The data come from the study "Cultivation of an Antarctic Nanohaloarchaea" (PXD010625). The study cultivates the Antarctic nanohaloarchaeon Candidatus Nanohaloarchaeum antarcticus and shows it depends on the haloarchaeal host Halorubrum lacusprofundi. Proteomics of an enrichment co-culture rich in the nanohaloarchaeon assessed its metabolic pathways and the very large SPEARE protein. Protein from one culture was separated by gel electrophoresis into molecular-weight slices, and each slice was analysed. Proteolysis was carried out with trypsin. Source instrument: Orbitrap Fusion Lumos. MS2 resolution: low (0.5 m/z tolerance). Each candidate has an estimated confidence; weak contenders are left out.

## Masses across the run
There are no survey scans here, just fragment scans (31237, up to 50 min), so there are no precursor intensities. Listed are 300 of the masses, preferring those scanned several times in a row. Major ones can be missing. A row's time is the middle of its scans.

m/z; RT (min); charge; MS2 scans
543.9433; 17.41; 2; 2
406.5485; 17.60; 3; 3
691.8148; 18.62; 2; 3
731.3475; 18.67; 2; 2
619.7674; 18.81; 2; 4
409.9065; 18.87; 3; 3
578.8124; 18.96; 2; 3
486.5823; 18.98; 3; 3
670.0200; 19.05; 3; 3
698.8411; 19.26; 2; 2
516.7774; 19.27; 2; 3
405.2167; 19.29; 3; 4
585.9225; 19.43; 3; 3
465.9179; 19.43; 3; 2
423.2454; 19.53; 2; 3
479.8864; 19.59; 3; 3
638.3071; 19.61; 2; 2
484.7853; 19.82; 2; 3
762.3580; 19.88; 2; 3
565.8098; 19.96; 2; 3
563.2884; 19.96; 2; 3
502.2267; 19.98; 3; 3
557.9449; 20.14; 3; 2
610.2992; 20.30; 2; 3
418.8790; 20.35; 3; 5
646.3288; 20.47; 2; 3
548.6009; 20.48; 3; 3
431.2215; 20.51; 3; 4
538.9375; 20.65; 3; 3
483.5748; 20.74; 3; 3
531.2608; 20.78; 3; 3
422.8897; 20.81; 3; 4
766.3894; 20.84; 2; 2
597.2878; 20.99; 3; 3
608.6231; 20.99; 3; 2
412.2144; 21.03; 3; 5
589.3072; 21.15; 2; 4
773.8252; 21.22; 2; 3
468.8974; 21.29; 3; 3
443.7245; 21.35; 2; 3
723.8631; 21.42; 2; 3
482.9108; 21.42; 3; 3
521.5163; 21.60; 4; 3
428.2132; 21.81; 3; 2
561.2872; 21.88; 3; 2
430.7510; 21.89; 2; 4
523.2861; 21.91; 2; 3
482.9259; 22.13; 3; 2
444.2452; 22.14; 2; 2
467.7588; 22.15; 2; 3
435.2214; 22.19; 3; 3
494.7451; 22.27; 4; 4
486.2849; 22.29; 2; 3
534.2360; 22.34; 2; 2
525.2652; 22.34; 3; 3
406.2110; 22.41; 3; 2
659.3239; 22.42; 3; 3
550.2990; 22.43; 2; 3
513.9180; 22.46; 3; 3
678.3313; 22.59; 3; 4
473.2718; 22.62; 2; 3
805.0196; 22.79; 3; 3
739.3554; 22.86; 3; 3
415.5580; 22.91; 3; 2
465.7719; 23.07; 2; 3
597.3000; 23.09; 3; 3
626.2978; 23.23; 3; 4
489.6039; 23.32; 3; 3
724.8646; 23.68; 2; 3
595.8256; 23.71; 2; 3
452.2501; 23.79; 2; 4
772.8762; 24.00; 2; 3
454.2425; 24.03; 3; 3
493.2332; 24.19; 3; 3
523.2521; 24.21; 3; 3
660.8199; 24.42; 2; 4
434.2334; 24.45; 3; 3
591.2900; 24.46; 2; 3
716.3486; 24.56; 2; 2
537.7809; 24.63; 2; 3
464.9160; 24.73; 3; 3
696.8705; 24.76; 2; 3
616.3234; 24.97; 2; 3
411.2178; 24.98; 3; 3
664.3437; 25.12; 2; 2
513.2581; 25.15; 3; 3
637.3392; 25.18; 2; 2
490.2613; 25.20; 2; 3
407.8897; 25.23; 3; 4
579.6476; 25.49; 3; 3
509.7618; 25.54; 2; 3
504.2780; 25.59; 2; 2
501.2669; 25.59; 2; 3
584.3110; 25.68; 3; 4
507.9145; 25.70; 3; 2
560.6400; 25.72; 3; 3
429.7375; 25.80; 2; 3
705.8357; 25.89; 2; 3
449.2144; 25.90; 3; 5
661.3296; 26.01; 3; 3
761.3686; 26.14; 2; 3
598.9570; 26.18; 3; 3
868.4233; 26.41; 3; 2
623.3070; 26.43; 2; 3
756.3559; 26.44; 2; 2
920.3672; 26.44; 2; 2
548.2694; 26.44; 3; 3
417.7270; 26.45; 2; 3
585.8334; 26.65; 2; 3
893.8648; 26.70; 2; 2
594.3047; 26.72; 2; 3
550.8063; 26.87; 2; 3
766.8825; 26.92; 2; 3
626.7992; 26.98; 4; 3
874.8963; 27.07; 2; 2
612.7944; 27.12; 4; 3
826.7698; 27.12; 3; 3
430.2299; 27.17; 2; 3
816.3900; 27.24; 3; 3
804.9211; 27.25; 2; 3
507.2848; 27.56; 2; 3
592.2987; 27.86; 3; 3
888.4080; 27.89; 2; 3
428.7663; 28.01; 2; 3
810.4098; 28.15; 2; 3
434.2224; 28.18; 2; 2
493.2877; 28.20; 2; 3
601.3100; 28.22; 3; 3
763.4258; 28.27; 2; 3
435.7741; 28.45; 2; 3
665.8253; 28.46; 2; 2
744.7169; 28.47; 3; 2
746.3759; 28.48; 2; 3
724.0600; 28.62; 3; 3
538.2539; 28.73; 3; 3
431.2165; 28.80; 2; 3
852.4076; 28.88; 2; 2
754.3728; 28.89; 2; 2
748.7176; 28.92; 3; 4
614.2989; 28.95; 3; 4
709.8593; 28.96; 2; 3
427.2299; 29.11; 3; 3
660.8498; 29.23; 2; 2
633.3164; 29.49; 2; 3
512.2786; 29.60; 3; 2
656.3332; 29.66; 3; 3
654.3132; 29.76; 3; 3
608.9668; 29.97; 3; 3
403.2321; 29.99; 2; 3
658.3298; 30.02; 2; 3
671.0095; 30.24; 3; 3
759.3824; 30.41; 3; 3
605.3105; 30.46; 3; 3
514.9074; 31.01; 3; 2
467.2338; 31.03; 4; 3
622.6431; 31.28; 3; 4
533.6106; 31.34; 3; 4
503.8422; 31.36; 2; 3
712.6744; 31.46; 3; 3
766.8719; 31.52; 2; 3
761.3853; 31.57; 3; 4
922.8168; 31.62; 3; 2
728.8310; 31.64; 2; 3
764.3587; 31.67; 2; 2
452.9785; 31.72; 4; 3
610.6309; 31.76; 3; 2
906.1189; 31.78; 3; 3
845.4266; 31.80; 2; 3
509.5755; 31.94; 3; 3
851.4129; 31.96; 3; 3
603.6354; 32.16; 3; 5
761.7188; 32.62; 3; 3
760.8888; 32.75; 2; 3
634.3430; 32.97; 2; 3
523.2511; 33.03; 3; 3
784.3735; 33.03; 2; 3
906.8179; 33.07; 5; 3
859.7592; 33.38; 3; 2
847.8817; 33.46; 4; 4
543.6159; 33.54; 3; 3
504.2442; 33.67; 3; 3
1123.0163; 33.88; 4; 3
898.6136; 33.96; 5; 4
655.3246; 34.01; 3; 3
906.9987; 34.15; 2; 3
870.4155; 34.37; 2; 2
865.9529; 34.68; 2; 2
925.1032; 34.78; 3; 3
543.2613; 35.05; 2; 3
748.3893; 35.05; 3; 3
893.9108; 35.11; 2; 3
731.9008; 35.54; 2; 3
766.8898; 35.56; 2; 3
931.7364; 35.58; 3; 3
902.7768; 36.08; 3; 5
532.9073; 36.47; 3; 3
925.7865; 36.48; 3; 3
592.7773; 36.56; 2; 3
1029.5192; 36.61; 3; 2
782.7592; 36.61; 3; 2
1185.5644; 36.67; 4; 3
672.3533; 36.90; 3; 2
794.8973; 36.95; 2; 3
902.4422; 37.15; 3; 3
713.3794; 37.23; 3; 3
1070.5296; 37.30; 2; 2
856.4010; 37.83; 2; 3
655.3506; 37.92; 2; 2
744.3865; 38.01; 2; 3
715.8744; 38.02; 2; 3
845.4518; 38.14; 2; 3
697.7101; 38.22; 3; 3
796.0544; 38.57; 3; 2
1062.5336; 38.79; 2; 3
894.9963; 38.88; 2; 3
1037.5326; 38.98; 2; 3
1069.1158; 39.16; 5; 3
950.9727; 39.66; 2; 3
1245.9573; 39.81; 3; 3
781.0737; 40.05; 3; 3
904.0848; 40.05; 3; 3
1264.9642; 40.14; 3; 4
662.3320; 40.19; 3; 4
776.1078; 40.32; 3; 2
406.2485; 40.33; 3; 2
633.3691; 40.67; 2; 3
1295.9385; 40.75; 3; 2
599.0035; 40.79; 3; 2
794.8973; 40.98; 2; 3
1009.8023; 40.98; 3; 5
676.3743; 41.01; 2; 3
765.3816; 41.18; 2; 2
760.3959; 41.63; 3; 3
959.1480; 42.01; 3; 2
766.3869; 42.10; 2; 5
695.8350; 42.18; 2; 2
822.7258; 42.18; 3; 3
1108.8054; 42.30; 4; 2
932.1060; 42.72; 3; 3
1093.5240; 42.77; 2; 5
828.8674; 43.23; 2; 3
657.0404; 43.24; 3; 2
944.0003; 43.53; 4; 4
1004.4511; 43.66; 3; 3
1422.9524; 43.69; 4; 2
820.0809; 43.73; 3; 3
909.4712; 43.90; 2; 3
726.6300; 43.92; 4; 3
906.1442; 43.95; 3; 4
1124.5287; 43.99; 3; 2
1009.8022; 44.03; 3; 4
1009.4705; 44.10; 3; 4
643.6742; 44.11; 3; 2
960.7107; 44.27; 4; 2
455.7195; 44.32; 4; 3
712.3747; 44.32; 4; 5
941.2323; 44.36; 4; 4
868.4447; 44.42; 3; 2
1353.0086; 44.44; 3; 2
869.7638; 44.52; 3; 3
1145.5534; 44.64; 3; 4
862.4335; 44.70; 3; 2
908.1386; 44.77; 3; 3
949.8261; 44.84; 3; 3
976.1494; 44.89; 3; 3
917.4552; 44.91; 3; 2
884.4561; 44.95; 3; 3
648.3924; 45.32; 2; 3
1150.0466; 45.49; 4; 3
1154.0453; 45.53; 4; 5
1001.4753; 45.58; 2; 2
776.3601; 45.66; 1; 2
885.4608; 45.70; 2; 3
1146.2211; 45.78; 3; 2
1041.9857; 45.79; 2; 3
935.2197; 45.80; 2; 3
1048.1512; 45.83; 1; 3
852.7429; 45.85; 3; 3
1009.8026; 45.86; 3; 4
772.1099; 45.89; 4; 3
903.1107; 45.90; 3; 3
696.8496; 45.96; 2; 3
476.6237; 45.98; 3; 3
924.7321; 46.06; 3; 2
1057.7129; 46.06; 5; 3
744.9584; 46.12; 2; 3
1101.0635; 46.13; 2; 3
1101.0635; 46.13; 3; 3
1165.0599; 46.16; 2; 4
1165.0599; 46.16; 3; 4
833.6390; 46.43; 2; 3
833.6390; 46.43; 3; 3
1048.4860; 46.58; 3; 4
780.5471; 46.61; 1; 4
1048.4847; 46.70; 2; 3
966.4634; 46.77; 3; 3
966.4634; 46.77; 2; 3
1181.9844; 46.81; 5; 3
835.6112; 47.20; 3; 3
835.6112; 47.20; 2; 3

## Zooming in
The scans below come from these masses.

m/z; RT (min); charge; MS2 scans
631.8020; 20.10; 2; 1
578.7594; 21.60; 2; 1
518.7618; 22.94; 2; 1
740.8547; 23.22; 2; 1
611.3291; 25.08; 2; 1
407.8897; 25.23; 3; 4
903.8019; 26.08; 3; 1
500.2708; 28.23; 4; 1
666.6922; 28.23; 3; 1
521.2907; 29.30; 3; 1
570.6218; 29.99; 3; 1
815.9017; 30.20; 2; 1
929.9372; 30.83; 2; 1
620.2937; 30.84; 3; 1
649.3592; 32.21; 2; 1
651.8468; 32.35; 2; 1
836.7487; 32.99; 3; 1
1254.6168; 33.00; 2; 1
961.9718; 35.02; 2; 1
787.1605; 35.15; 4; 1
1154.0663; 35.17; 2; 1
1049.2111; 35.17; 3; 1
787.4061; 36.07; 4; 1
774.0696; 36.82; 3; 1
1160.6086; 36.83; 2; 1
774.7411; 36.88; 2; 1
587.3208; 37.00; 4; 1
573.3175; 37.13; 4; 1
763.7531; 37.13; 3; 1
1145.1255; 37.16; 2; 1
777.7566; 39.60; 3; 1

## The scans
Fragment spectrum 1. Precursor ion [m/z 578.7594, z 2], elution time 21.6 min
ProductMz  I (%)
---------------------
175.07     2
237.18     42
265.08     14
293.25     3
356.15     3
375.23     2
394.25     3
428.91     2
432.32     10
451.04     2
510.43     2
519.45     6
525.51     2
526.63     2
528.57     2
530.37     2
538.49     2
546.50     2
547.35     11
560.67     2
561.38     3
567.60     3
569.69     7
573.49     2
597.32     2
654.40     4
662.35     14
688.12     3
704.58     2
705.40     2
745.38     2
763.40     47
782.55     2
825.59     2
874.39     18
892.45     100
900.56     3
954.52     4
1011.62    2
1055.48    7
Sequence: TYETDDGTVR
Confidence: 99%
Assigned peaks: 892.45: y8, 763.40: y7, 237.18: a2, 874.39: y8-H2O, 265.08: b2, 662.35: y6, 547.35: y5, 432.32: y4, 1055.48: y9, 519.45: y9-H2O++, 954.52: a9, 394.25: b3, 745.38: y7-H2O, 175.07: y1, 375.23: y3

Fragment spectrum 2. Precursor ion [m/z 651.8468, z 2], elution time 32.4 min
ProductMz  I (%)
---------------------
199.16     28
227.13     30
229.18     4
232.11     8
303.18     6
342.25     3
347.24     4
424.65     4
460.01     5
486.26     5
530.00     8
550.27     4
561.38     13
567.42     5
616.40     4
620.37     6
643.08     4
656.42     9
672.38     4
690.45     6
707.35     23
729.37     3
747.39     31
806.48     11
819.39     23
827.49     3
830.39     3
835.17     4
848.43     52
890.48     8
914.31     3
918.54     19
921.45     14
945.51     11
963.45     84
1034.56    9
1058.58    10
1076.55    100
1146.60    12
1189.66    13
Sequence: LLLDTGETLDGR
Confidence: 99%
Assigned peaks: 1076.55: y10, 963.45: y9, 848.43: y8, 747.39: y7, 227.13: b2, 199.16: a2, 561.38: y5, 1189.66: y11, 945.51: y9-H2O, 1058.58: y10-H2O, 232.11: y2, 690.45: y6, 672.38: y6-H2O, 643.08: p-H2O++, 424.65: y8++, 347.24: y3, 729.37: y7-H2O, 830.39: y8-H2O

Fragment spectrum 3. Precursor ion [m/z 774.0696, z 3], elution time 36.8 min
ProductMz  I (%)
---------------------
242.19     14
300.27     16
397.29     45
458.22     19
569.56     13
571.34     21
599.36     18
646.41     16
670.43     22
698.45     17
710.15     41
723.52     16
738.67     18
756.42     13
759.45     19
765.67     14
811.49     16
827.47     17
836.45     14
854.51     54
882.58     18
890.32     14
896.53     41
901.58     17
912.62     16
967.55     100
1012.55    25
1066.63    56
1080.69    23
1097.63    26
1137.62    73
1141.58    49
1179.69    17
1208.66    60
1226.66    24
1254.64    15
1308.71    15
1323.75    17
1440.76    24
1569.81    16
Sequence: VAALEDVEGQEIVIGRDEPPAL
Confidence: 99%
Assigned peaks: 967.55: y9, 1066.63: y10, 854.51: y8, 1141.58: b11, 397.29: y4, 710.15: y13-H2O++, 1012.55: b10, 670.43: a7, 571.34: b11++ or a6, 599.36: b6, 738.67: y14-H2O++, 1179.69: y11, 698.45: b7, 827.47: b8, 300.27: y3, 1254.64: b12, 1308.71: y12, 242.19: b3, 836.45: y8-H2O

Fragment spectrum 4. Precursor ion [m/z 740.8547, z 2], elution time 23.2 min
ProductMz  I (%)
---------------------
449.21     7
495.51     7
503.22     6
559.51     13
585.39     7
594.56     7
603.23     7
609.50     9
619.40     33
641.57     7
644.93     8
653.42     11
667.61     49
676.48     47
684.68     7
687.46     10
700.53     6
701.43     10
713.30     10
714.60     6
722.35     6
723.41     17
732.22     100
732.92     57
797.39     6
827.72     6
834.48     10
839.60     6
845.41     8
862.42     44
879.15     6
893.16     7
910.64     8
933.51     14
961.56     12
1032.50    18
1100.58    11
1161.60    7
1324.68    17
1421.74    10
Sequence: RYEVAGGEVRSEE
Confidence: 99%
Assigned peaks: 732.22: p-H2O++, 667.61: b12++, 676.48: b6, 862.42: y8, 619.40: y5 or b5, 1032.50: y10, 1324.68: y12, 933.51: y9, 559.51: b10++, 961.56: b9, 1100.58: b10-NH3, 834.48: a8, 845.41: b8-NH3 or y8-NH3, 1161.60: y11, 449.21: b3, 503.22: y4-NH3

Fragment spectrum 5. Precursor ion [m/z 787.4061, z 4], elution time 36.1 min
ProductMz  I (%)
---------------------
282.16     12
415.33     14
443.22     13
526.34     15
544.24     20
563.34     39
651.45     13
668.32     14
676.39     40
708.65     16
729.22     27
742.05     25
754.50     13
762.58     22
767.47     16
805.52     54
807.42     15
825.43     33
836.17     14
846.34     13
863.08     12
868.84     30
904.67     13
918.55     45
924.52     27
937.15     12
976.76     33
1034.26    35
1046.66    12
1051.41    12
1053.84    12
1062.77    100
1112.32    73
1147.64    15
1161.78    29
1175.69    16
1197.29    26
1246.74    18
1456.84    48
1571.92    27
Sequence: TPTDEPLAVVGN(deam)GSHVDPIAEKLELGYPAR
Confidence: 90%
Assigned peaks: 1062.77: y20++, 1112.32: y21++, 805.52: y7, 1456.84: y13, 918.55: y8, 676.39: y6, 563.34: y5, 1034.26: y19++, 825.43: b8, 976.76: y18++, 868.84: y25+++, 1161.78: y22++, 1571.92: y14, 924.52: b9, 729.22: y13++, 1197.29: y23++, 742.05: y21+++, 544.24: b5, 1246.74: y11, 1175.69: y10, 526.34: b5-H2O, 807.42: b8-H2O, 836.17: y15++, 415.33: b4, 651.45: y18+++, 754.50: b7, 846.34: b17++, 904.67: y16++, 1051.41: b21++, 282.16: b3-H2O or y5++, 1046.66: y9

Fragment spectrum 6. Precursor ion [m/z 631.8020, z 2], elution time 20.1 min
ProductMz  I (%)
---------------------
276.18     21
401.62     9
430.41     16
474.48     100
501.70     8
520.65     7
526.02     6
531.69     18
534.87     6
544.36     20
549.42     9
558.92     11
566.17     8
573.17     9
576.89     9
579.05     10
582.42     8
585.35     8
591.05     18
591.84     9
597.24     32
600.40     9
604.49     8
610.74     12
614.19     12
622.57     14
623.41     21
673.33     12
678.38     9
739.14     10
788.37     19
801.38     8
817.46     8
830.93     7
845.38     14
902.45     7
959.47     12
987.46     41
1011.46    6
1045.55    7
Sequence: AEDIRSEGETR
Confidence: 95%
Assigned peaks: 474.48: y8++, 987.46: b9, 276.18: y2, 531.69: y9++, 591.05: y5, 959.47: a9, 678.38: y6, 585.35: b5, 817.46: y7-NH3, 801.38: b7, 1045.55: y9-NH3

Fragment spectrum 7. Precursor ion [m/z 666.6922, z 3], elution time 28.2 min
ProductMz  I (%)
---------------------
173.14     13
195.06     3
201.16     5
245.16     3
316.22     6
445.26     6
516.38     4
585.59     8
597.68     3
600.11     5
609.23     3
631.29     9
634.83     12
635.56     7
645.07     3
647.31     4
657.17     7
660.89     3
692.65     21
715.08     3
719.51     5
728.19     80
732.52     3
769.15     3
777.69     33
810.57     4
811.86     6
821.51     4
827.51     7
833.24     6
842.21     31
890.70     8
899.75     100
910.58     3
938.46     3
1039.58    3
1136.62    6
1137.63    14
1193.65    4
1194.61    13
Sequence: SLDEVADVSRVPQKEIGR
Confidence: 99%
Assigned peaks: 899.75: y16++, 728.19: y13++, 777.69: y14++, 842.21: y15++, 692.65: y12++, 173.14: a2 or y3++, 634.83: b12++ or y11++, 585.59: y10++, 890.70: y16-H2O++, 445.26: b4, 316.22: b3, 201.16: b2, 810.57: y7-NH3, 660.89: p-H2O+++

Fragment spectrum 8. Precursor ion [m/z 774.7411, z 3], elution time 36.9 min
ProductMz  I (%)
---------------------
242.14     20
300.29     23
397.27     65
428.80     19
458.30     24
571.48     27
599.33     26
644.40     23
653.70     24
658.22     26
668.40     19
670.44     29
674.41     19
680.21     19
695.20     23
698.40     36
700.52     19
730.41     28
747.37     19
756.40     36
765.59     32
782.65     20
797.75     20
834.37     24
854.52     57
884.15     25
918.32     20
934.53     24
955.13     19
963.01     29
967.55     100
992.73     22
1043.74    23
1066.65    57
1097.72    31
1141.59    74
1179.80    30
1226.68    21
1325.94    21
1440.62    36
Sequence: VAALEDVEGQEIVIGRDEPPAL selected as M+2
Confidence: 99%
Assigned peaks: 967.55: y9, 1141.59: b11, 397.27: y4, 1066.65: y10, 854.52: y8, 698.40: b7, 1179.80: y11, 670.44: a7, 571.48: b11++, 599.33: b6, 300.29: y3, 242.14: b3, 747.37: y14++, 668.40: b13-H2O++

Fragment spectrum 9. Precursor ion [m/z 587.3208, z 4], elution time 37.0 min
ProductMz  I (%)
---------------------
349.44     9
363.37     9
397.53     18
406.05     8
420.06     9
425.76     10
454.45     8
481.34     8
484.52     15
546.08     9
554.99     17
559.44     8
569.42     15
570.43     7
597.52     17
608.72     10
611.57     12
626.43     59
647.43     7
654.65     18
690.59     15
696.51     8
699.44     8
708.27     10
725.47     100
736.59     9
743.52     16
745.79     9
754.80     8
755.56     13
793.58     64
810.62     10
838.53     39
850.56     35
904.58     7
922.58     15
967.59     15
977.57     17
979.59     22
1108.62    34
Sequence: SGRPLDVLEASLEEPVTVH(cam)LK
Confidence: 25%
Could also be: SGRPLDVLEASLE(cam)EPVTVHLK [25%]; SGRPLDVLEASLEE(cam)PVTVHLK [15%]
Assigned peaks, assuming the first: 725.47: b7, 626.43: b6, 838.53: b8, 850.56: y7, 1108.62: y9, 979.59: y8, 967.59: b9, 484.52: b9++, 690.59: y12++, 611.57: y10++, 425.76: y7++, 420.06: b8++, 363.37: b7++, 754.80: y13++, 696.51: b19+++, 481.34: y8-H2O++, 454.45: y3

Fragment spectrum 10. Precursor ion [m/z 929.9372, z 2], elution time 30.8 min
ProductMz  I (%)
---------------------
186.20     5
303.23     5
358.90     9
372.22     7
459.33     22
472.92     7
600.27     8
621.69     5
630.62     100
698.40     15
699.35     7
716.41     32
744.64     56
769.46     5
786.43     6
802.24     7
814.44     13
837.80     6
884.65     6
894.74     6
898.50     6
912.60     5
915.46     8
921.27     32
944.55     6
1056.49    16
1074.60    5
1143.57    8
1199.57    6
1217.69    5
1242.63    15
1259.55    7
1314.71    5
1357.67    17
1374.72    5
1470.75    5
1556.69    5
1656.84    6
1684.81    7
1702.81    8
Sequence: ANADLDWELDAADRQR
Confidence: 99%
Assigned peaks: 630.62: y10++, 744.64: y12++, 921.27: p-H2O++, 716.41: y6, 459.33: y3, 1357.67: y11-NH3, 1056.49: y9-NH3, 1242.63: y10-NH3, 698.40: y6-H2O, 814.44: y7-NH3, 1143.57: b10, 915.46: b8, 600.27: b6, 1259.55: y10, 472.92: y8++, 372.22: b4, 1684.81: b15, 944.55: y8, 786.43: b7, 898.50: b8-NH3, 894.74: y15++, 1556.69: b14, 769.46: b7-NH3, 303.23: y2, 1470.75: y12-NH3, 186.20: b2, 1374.72: y11

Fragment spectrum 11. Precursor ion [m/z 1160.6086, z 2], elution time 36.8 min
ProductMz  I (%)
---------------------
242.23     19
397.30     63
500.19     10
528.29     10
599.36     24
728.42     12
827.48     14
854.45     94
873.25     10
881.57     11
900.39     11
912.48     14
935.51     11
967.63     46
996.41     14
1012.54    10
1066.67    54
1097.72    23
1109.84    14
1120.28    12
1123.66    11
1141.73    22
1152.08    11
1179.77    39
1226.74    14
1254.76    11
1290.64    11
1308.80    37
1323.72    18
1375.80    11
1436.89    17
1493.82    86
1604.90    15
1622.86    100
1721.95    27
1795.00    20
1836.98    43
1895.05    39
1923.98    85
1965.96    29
The same neutral mass as scan 3, at another charge and at about the same time. Recurring here: that scan's b11, b12, y4, y8, y9, y10, y11 and y12.
Sequence: VAALEDVEGQEIVIGRDEPPAL
Confidence: 99%
Assigned peaks: 1622.86: y15, 854.45: y8, 1493.82: y14, 1923.98: b18, 397.30: y4, 1066.67: y10, 967.63: y9, 1836.98: y17, 1179.77: y11, 1308.80: y12, 1965.96: y18, 1721.95: y16, 599.36: b6, 1141.73: b11, 1795.00: b17, 242.23: b3, 1436.89: y13, 1604.90: y15-H2O, 827.48: b8, 1226.74: a12, 1254.76: b12, 1123.66: b11-H2O, 1012.54: b10

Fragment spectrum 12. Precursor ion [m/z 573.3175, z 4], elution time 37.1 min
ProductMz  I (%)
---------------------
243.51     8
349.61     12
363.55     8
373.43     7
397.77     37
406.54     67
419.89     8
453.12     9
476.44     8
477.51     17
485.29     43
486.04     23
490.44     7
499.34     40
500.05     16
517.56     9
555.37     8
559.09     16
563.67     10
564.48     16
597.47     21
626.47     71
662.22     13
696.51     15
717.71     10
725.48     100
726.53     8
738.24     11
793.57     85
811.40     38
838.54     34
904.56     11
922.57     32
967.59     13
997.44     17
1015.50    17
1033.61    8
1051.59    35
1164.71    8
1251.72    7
Sequence: SGRPLDVLEASLEEPVTVHLK selected as M+1
Confidence: 99%
Assigned peaks: 725.48: b7, 793.57: y7, 626.47: y11++ or b6, 1051.59: y9, 838.54: b8, 922.57: y8, 597.47: y5, 1015.50: b19++, 696.51: y6, 662.22: y12++, 967.59: b9, 904.56: y8-H2O, 563.67: b11++, 363.55: b7++, 419.89: b8++, 1033.61: y9-H2O, 1164.71: y10, 1251.72: y11

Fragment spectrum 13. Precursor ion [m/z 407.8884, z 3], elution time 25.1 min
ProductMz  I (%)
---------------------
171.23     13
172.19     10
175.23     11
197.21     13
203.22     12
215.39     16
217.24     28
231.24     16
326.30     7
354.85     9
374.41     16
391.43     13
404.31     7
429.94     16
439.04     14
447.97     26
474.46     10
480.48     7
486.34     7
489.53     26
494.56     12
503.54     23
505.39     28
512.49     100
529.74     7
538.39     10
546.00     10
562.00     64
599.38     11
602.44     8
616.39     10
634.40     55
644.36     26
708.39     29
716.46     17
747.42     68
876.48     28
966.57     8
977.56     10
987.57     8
Sequence: MLTEIETTKR
Confidence: 99%
Assigned peaks: 747.42: y6, 634.40: y5, 217.24: a2, 505.39: y4, 876.48: y7, 489.53: y8++, 429.94: y7-H2O++, 374.41: y6++, 439.04: y7++, 175.23: y1, 977.56: y8, 616.39: y5-H2O, 546.00: y9++, 404.31: y3, 480.48: y8-H2O++

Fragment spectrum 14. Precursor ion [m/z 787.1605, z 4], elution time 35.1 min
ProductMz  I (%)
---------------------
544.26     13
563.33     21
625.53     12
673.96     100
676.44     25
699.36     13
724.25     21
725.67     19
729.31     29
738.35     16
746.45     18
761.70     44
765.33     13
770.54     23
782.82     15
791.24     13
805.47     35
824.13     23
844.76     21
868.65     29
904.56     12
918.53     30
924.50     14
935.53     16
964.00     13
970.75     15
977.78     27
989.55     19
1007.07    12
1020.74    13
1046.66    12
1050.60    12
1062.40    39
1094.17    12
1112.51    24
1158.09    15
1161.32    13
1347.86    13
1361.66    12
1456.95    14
Compared with scan 5, the neutral mass is about 0.98 Da lighter. The peaks in common include that scan's y6, y7, y8, y9, y13, y16++, y20++ and y22++.
Sequence: TPTDEPLAVVGNGSHVDPIAEKLELGYPAR
Confidence: 90%
Assigned peaks: 1062.40: y20++, 805.47: y7, 918.53: y8, 676.44: y6, 824.13: b24+++, 563.33: y5, 738.35: b15++, 935.53: b27+++, 782.82: p-H2O++++, 1456.95: y13, 924.50: b9, 544.26: b5, 1161.32: y22++, 1046.66: y9, 1050.60: b21++, 904.56: y16++

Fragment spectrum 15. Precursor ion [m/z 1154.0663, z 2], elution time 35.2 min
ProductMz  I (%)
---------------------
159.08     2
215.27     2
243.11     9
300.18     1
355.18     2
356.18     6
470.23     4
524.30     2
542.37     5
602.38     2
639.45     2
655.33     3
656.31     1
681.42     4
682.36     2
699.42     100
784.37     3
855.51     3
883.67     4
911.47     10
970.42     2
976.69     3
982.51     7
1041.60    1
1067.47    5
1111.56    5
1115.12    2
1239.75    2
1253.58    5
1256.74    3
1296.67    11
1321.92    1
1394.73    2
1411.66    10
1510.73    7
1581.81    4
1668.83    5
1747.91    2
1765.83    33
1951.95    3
Sequence: ELIWPSAVDGQEAPDPPSSGVR
Confidence: 99%
Assigned peaks: 699.42: y7, 1765.83: y18, 1296.67: y13, 911.47: y9, 1411.66: y14, 243.11: b2, 982.51: y10, 1510.73: y15, 356.18: b3, 1668.83: y17, 542.37: b4, 1111.56: y11, 883.67: y18++, 681.42: y7-H2O, 1581.81: y16, 976.69: y19++, 1951.95: y19, 524.30: b4-H2O, 1239.75: y12, 159.08: immonium W, 1747.91: y18-H2O, 1394.73: y14-NH3, 639.45: b5, 602.38: y6

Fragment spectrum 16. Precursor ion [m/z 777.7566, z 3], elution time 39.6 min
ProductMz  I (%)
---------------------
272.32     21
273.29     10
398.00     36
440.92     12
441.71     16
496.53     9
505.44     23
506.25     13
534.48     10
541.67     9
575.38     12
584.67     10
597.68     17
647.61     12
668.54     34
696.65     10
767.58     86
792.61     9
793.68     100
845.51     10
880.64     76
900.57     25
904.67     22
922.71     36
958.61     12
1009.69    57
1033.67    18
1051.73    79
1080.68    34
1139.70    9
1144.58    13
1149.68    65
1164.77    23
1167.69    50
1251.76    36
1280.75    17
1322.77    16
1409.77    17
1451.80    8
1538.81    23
Sequence: (ac)-SGRPLDVLEASLEEPVTVHLK
Confidence: 99%
Assigned peaks: 793.68: y7, 767.58: b7, 1051.73: y9, 880.64: b8, 1149.68: b11-H2O, 1009.69: b9, 1167.69: b11, 922.71: y8, 1251.76: y11, 1080.68: b10, 668.54: b6, 505.44: b9++, 1164.77: y10, 1538.81: b14, 904.67: y8-H2O, 1033.67: y9-H2O, 1280.75: b12, 1409.77: b13, 597.68: y5, 441.71: y12+++, 1322.77: y12, 440.92: b8++, 575.38: b11-H2O++, 584.67: b11++, 696.65: y6, 496.53: y4, 1451.80: y13

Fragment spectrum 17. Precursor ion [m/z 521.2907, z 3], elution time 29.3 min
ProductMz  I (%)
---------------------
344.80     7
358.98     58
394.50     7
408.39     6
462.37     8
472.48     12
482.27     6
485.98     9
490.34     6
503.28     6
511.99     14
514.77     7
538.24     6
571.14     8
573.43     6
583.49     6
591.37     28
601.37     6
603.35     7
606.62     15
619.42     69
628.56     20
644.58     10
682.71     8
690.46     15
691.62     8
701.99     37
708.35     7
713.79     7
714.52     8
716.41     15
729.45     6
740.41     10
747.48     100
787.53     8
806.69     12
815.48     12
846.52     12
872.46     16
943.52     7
Sequence: LRYGEPVGVETLTK
Confidence: 99%
Assigned peaks: 747.48: y7, 619.42: b5, 358.98: b6++, 591.37: y5, 872.46: b8, 690.46: y6, 716.41: b6, 472.48: y9++, 846.52: y8, 815.48: b7, 691.62: y6 isotope, 462.37: y4, 708.35: b13++, 943.52: y9, 573.43: y5-H2O, 729.45: y7-H2O, 408.39: b7++, 490.34: b4

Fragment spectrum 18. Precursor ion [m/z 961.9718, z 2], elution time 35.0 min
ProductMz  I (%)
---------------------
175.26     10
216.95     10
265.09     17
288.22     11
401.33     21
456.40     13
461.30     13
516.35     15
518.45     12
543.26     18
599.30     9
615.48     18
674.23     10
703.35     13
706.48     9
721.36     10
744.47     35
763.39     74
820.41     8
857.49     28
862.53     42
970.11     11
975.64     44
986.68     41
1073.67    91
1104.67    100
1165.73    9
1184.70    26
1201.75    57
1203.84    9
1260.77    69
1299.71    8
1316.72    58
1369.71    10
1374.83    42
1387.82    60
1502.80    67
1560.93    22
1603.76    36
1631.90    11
Sequence: GVYTDADQSEIEVDLIR
Confidence: 99%
Assigned peaks: 1073.67: y9, 1502.80: y13, 1387.82: y12, 1316.72: y11, 1201.75: y10, 986.68: y8, 1603.76: y14, 744.47: y6, 857.49: y7, 1184.70: y10-NH3, 401.33: y3, 615.48: y5, 516.35: y4, 288.22: y2, 1369.71: y12-H2O, 175.26: y1, 1299.71: y11-NH3

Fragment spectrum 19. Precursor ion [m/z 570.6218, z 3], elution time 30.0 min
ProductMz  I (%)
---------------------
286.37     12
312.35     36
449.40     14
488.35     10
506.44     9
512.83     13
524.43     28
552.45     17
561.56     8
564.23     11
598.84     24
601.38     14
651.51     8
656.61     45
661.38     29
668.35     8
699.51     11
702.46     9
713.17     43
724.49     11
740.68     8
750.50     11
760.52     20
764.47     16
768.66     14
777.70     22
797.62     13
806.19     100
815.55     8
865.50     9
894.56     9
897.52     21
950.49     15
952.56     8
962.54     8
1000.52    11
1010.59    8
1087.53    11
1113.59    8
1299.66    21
Sequence: VGEIDWLHVHPDHR
Confidence: 99%
Assigned peaks: 806.19: y13++, 656.61: y10++, 713.17: y11++, 312.35: y2, 661.38: y5, 524.43: y4, 598.84: y9++, 777.70: y12++, 897.52: y7, 760.52: y6, 950.49: b8, 768.66: b13++ or y12-H2O++, 449.40: y7++, 512.83: b13+++ or y12-H2O+++, 286.37: b3, 1010.59: y8

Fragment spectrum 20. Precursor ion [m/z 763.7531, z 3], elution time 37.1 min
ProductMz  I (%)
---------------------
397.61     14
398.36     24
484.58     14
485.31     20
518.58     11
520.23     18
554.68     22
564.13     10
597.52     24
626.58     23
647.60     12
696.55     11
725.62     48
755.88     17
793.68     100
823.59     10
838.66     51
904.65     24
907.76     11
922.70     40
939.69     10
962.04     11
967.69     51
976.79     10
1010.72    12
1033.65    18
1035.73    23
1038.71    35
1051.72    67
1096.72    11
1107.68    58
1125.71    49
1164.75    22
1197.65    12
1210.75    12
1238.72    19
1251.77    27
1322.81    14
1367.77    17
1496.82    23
Compared with scan 16, the neutral mass is about 42.01 Da lighter. The peaks in common include that scan's y5, y6, y7, y8, y9, y10, y11 and y12. Shifted by that mass, divided by the ion's charge: scan 16's b7 to 725.62, b8 to 838.66, b9 to 967.69, b9++ to 484.58, b10 to 1038.71.
Sequence: SGRPLDVLEASLEEPVTVHLK
Confidence: 99%
Assigned peaks: 793.68: y7, 1051.72: y9, 1107.68: b11-H2O, 838.66: b8, 967.69: b9, 1125.71: b11, 725.62: b7, 922.70: y8, 1038.71: b10, 1251.77: y11, 904.65: y8-H2O, 398.36: b4, 597.52: y5, 1496.82: b14, 626.58: y11++ or b6, 1164.75: y10, 554.68: b11-H2O++, 1238.72: b12, 1033.65: y9-H2O, 520.23: b10++, 1367.77: b13, 484.58: b9++, 1322.81: y12, 397.61: y7++, 696.55: y6, 939.69: a9, 823.59: y15-H2O++

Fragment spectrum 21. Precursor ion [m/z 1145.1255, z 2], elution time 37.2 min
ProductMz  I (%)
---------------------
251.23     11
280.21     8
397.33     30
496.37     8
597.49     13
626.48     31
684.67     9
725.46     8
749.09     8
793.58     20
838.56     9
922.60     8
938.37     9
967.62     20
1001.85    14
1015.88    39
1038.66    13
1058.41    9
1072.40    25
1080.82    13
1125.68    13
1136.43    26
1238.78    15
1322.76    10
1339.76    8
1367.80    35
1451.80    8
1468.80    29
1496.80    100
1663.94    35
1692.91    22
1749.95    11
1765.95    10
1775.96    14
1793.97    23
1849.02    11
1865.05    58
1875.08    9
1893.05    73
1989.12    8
The same neutral mass as scan 20, in a different charge state and at about the same time. Shared peaks include scan 20's b11, b12, b13, b14, y5, y7, y8 and y12.
Sequence: SGRPLDVLEASLEEPVTVHLK
Confidence: 99%
Assigned peaks: 1496.80: b14, 1893.05: b18, 1865.05: a18, 1015.88: b19++, 1367.80: b13, 1663.94: y15, 626.48: b6 or y11++, 397.33: y3, 1468.80: a14, 1136.43: p-H2O++, 1072.40: b20++, 1793.97: b17, 1692.91: b16, 793.58: y7, 967.62: b9, 1238.78: b12, 1775.96: b17-H2O, 1125.68: b11, 1038.66: b10, 597.49: y5, 1322.76: y12, 1765.95: a17, 838.56: b8, 1875.08: b18-H2O or y17-NH3, 684.67: b13++, 496.37: y4, 749.09: b14++, 1339.76: a13, 1989.12: y18, 1451.80: y13, 725.46: b7, 922.60: y8

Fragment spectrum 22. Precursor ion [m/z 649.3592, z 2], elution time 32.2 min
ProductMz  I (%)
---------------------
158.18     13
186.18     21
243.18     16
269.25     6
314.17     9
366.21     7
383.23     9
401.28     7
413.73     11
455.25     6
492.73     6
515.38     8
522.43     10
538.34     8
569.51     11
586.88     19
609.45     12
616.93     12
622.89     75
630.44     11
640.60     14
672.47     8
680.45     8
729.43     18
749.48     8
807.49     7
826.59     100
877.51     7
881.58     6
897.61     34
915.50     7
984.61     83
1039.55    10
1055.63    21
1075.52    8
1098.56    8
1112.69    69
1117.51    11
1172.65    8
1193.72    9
Sequence: NAGASAPVDLLAAK
Confidence: 99%
Assigned peaks: 826.59: y8, 984.61: y10, 1112.69: y12, 897.61: y9, 1055.63: y11, 186.18: b2, 729.43: y7, 243.18: b3, 640.60: p-H2O++, 158.18: a2, 630.44: y6, 413.73: y8++, 383.23: b5-H2O, 314.17: b4, 515.38: y5, 401.28: b5, 455.25: b6-NH3, 492.73: y10++

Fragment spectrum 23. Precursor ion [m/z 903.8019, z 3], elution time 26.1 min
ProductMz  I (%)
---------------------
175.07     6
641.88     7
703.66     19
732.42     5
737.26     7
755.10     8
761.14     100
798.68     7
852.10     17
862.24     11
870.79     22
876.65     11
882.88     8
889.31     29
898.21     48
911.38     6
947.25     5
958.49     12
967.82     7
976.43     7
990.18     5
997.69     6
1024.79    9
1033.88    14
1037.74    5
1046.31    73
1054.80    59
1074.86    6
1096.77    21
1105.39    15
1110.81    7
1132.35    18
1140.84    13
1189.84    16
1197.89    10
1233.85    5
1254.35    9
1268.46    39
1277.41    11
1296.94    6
Sequence: VGSADATPTAVTLSRPARPETGAAAGER
Confidence: 90%
Assigned peaks: 761.14: y23+++, 1054.80: y21++, 898.21: p-H2O+++, 1268.46: b27++, 870.79: y17++ or y27+++, 703.66: y21+++, 852.10: y26+++, 1105.39: y22++, 1140.84: y23++, 958.49: y10, 1277.41: y26++, 876.65: b18++, 1197.89: y24++, 641.88: y13++, 798.68: b17++, 737.26: y22+++, 175.07: y1, 1233.85: y25++, 732.42: y8

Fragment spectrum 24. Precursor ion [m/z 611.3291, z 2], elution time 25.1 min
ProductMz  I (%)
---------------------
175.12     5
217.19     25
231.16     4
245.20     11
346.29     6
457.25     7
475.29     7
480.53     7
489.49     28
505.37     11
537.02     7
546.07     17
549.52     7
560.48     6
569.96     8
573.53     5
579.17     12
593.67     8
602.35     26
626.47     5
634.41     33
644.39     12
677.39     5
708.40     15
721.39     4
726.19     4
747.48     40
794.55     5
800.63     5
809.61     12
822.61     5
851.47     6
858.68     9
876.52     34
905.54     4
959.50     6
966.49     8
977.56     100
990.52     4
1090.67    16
Same neutral mass as scan 13, at another charge and at about the same time. Shared peaks include that scan's y1, y4, y5, y6, y7, y8, y8++ and y9++.
Sequence: MLTEIETTKR
Confidence: 99%
Assigned peaks: 977.56: y8, 747.48: y6, 876.52: y7, 634.41: y5, 489.49: y8++, 602.35: p-H2O++, 217.19: a2, 546.07: y9++, 1090.67: y9, 245.20: b2, 505.37: y4, 475.29: b4, 457.25: b4-H2O, 959.50: y8-H2O, 346.29: b3, 175.12: y1

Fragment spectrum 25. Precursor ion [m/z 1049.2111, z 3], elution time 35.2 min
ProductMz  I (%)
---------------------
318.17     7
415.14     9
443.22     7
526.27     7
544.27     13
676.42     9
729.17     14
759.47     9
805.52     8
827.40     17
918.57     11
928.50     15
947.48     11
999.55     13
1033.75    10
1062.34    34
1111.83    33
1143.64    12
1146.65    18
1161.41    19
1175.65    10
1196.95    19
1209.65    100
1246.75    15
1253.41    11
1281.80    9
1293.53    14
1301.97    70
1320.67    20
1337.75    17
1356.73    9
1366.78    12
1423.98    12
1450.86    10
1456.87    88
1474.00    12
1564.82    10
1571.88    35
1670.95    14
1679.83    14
The same neutral mass as scan 14, at another charge and at about the same time. Recurring here: scan 14's b5, y6, y7, y8, y13, y20++ and y22++.
Sequence: TPTDEPLAVVGNGSHVDPIAEKLELGYPAR
Confidence: 99%
Assigned peaks: 1456.87: y13, 1301.97: y25++, 1571.88: y14, 1062.34: y20++, 1111.83: y21++, 1320.67: b26++ or b14-H2O, 1196.95: y23++, 1161.41: y22++, 1246.75: y11, 1670.95: y15, 729.17: y13++, 544.27: b5, 1423.98: y27++, 1253.41: y24++, 918.57: y8, 1175.65: y10, 1450.86: b28++, 1033.75: y19++, 415.14: b4, 676.42: y6, 805.52: y7, 526.27: b5-H2O

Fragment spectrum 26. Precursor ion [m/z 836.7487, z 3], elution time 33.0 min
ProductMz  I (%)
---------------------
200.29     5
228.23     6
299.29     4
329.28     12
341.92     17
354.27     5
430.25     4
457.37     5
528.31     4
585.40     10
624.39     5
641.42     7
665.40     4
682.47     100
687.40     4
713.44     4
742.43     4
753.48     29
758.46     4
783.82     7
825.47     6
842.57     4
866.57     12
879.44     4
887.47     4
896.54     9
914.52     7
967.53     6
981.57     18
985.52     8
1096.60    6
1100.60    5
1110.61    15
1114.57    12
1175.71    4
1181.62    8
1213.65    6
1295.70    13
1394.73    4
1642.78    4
Sequence: NLAGADVTTAAEVNAEDLAPGAQPGR
Confidence: 99%
Assigned peaks: 682.47: y7, 753.48: y8, 981.57: y10, 341.92: y7++, 1110.61: y11, 1295.70: y13, 866.57: y9, 1114.57: b12, 329.28: y3, 585.40: y6, 896.54: b10-H2O, 1181.62: y12, 985.52: b11, 914.52: b10, 641.42: b7, 1213.65: b13, 967.53: b11-H2O, 228.23: b2, 825.47: b9-H2O, 624.39: b7-NH3, 200.29: a2, 457.37: y4, 1394.73: y14, 742.43: b8, 299.29: b3, 528.31: y5, 1642.78: b17, 665.40: y7-NH3

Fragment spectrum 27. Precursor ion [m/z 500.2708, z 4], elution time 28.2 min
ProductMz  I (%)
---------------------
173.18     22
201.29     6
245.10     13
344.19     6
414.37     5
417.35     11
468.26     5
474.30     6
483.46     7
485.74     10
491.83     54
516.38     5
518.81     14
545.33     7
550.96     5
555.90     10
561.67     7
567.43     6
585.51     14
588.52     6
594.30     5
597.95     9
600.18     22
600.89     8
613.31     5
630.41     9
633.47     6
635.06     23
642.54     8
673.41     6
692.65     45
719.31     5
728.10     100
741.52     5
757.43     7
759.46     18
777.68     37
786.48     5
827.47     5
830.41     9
Same neutral mass as scan 7, in a different charge state and at about the same time. Shared peaks include scan 7's b2, y10++, y12++, y13++ and y14++.
Sequence: SLDEVADVSRVPQKEIGR
Confidence: 99%
Assigned peaks: 728.10: y13++, 692.65: y12++, 777.68: y14++, 635.06: y11++ or b12++, 173.18: a2 or y3++, 600.18: y16+++, 585.51: y10++, 518.81: y14+++, 485.74: y13+++, 201.29: b2, 474.30: y4, 414.37: y7++

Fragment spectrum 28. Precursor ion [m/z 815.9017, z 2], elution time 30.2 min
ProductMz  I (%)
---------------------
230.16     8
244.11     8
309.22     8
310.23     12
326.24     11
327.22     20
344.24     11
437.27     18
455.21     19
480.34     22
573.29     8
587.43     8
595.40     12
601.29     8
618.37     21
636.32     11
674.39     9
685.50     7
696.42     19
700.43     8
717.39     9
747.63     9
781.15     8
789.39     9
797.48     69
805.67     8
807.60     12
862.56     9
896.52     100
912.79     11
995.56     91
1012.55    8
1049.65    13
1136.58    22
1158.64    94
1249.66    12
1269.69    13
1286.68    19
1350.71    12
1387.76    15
Sequence: ENTQYVVTTDGLYK
Confidence: 99%
Assigned peaks: 896.52: y8, 1158.64: y10, 995.56: y9, 797.48: y7, 480.34: y4, 618.37: b5-H2O, 327.22: b3-H2O, 1286.68: y11, 696.42: y6, 455.21: b4-H2O, 1387.76: y12, 1269.69: y11-NH3, 310.23: y2, 595.40: y5, 636.32: b5, 717.39: b6-H2O, 244.11: b2, 685.50: y12-H2O++

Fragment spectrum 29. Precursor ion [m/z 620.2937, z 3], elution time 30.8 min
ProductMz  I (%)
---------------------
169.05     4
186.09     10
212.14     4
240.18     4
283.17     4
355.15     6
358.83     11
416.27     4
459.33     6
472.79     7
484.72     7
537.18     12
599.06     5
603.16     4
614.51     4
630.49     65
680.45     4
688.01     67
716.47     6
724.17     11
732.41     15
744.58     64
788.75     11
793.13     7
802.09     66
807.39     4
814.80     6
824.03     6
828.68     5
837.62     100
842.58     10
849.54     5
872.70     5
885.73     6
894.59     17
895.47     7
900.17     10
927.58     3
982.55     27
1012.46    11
The same neutral mass as scan 10, at another charge and at about the same time. The peaks in common include that scan's b2, y3, y6, y8++, y10++, y12++ and y15++.
Sequence: ANADLDWELDAADRQR
Confidence: 99%
Assigned peaks: 837.62: y14++, 688.01: y11++, 802.09: y13++, 630.49: y10++, 744.58: y12++, 894.59: y15++, 537.18: y9++, 358.83: y6++ or y9+++, 186.09: b2, 472.79: y8++, 355.15: b4-NH3, 716.47: y6, 459.33: y3, 169.05: b2-NH3, 240.18: b3-NH3, 614.51: p-H2O+++, 416.27: y7++, 927.58: y8-NH3

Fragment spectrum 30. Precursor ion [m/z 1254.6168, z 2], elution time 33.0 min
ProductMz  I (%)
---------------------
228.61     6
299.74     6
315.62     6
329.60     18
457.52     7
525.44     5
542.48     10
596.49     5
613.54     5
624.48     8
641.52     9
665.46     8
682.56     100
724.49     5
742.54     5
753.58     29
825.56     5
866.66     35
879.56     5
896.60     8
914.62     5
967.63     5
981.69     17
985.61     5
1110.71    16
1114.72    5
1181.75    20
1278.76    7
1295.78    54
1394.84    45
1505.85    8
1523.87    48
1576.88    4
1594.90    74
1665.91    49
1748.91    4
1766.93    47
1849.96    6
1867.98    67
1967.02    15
Same neutral mass as scan 26, in a different charge state and at about the same time. Shared peaks include that scan's y7, y8, y9, y10, y11, y12, y13 and y14.
Sequence: NLAGADVTTAAEVNAEDLAPGAQPGR
Confidence: 99%
Assigned peaks: 682.56: y7, 1594.90: y16, 1867.98: y19, 1295.78: y13, 1665.91: y17, 1523.87: y15, 1766.93: y18, 1394.84: y14, 866.66: y9, 753.58: y8, 1181.75: y12, 981.69: y10, 1110.71: y11, 1967.02: y20, 542.48: b6, 641.52: b7, 665.46: y7-NH3, 624.48: b7-NH3, 1505.85: y15-H2O, 896.60: b10-H2O, 1278.76: y13-NH3, 457.52: y4, 1849.96: y19-H2O, 525.44: b6-NH3, 985.61: b11, 825.56: b9-H2O, 613.54: a7, 914.62: b10, 967.63: b11-H2O, 742.54: b8, 1114.72: b12, 724.49: b8-H2O, 1576.88: y16-H2O, 1748.91: y18-H2O

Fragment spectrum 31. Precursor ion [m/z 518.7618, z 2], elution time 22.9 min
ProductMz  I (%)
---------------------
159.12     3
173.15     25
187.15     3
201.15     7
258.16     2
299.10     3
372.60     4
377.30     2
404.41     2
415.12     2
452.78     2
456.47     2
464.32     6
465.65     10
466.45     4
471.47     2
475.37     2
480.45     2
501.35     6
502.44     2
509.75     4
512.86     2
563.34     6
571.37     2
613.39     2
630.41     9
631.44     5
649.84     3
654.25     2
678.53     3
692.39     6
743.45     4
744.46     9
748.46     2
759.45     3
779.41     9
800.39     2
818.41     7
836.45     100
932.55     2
Sequence: SLGSEVSTEK
Confidence: 99%
Assigned peaks: 836.45: y8, 173.15: a2, 779.41: y7, 201.15: b2, 818.41: y8-H2O, 692.39: y6, 563.34: y5, 464.32: y4, 743.45: b8-H2O, 509.75: p-H2O++, 377.30: y3

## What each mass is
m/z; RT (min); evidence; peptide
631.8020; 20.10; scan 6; AEDIRSEGETR
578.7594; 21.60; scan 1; TYETDDGTVR
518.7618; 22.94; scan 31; SLGSEVSTEK
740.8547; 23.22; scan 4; RYEVAGGEVRSEE
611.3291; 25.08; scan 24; MLTEIETTKR
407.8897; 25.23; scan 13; MLTEIETTKR
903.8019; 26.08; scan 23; VGSADATPTAVTLSRPARPETGAAAGER
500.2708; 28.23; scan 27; SLDEVADVSRVPQKEIGR
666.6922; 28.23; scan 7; SLDEVADVSRVPQKEIGR
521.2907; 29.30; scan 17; LRYGEPVGVETLTK
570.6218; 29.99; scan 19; VGEIDWLHVHPDHR
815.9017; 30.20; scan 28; ENTQYVVTTDGLYK
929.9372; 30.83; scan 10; ANADLDWELDAADRQR
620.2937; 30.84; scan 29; ANADLDWELDAADRQR
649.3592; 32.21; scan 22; NAGASAPVDLLAAK
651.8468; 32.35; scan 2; LLLDTGETLDGR
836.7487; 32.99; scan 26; NLAGADVTTAAEVNAEDLAPGAQPGR
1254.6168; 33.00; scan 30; NLAGADVTTAAEVNAEDLAPGAQPGR
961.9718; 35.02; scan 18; GVYTDADQSEIEVDLIR
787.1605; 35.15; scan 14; TPTDEPLAVVGNGSHVDPIAEKLELGYPAR
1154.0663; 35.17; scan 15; ELIWPSAVDGQEAPDPPSSGVR
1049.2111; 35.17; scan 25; TPTDEPLAVVGNGSHVDPIAEKLELGYPAR
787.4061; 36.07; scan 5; TPTDEPLAVVGN(deam)GSHVDPIAEKLELGYPAR
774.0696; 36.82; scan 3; VAALEDVEGQEIVIGRDEPPAL
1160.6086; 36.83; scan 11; VAALEDVEGQEIVIGRDEPPAL
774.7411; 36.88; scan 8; VAALEDVEGQEIVIGRDEPPAL selected as M+2
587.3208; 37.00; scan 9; SGRPLDVLEASLEEPVTVH(cam)LK (only a guess)
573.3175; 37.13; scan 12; SGRPLDVLEASLEEPVTVHLK selected as M+1
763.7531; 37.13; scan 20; SGRPLDVLEASLEEPVTVHLK
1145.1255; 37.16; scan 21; SGRPLDVLEASLEEPVTVHLK
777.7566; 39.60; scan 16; (ac)-SGRPLDVLEASLEEPVTVHLK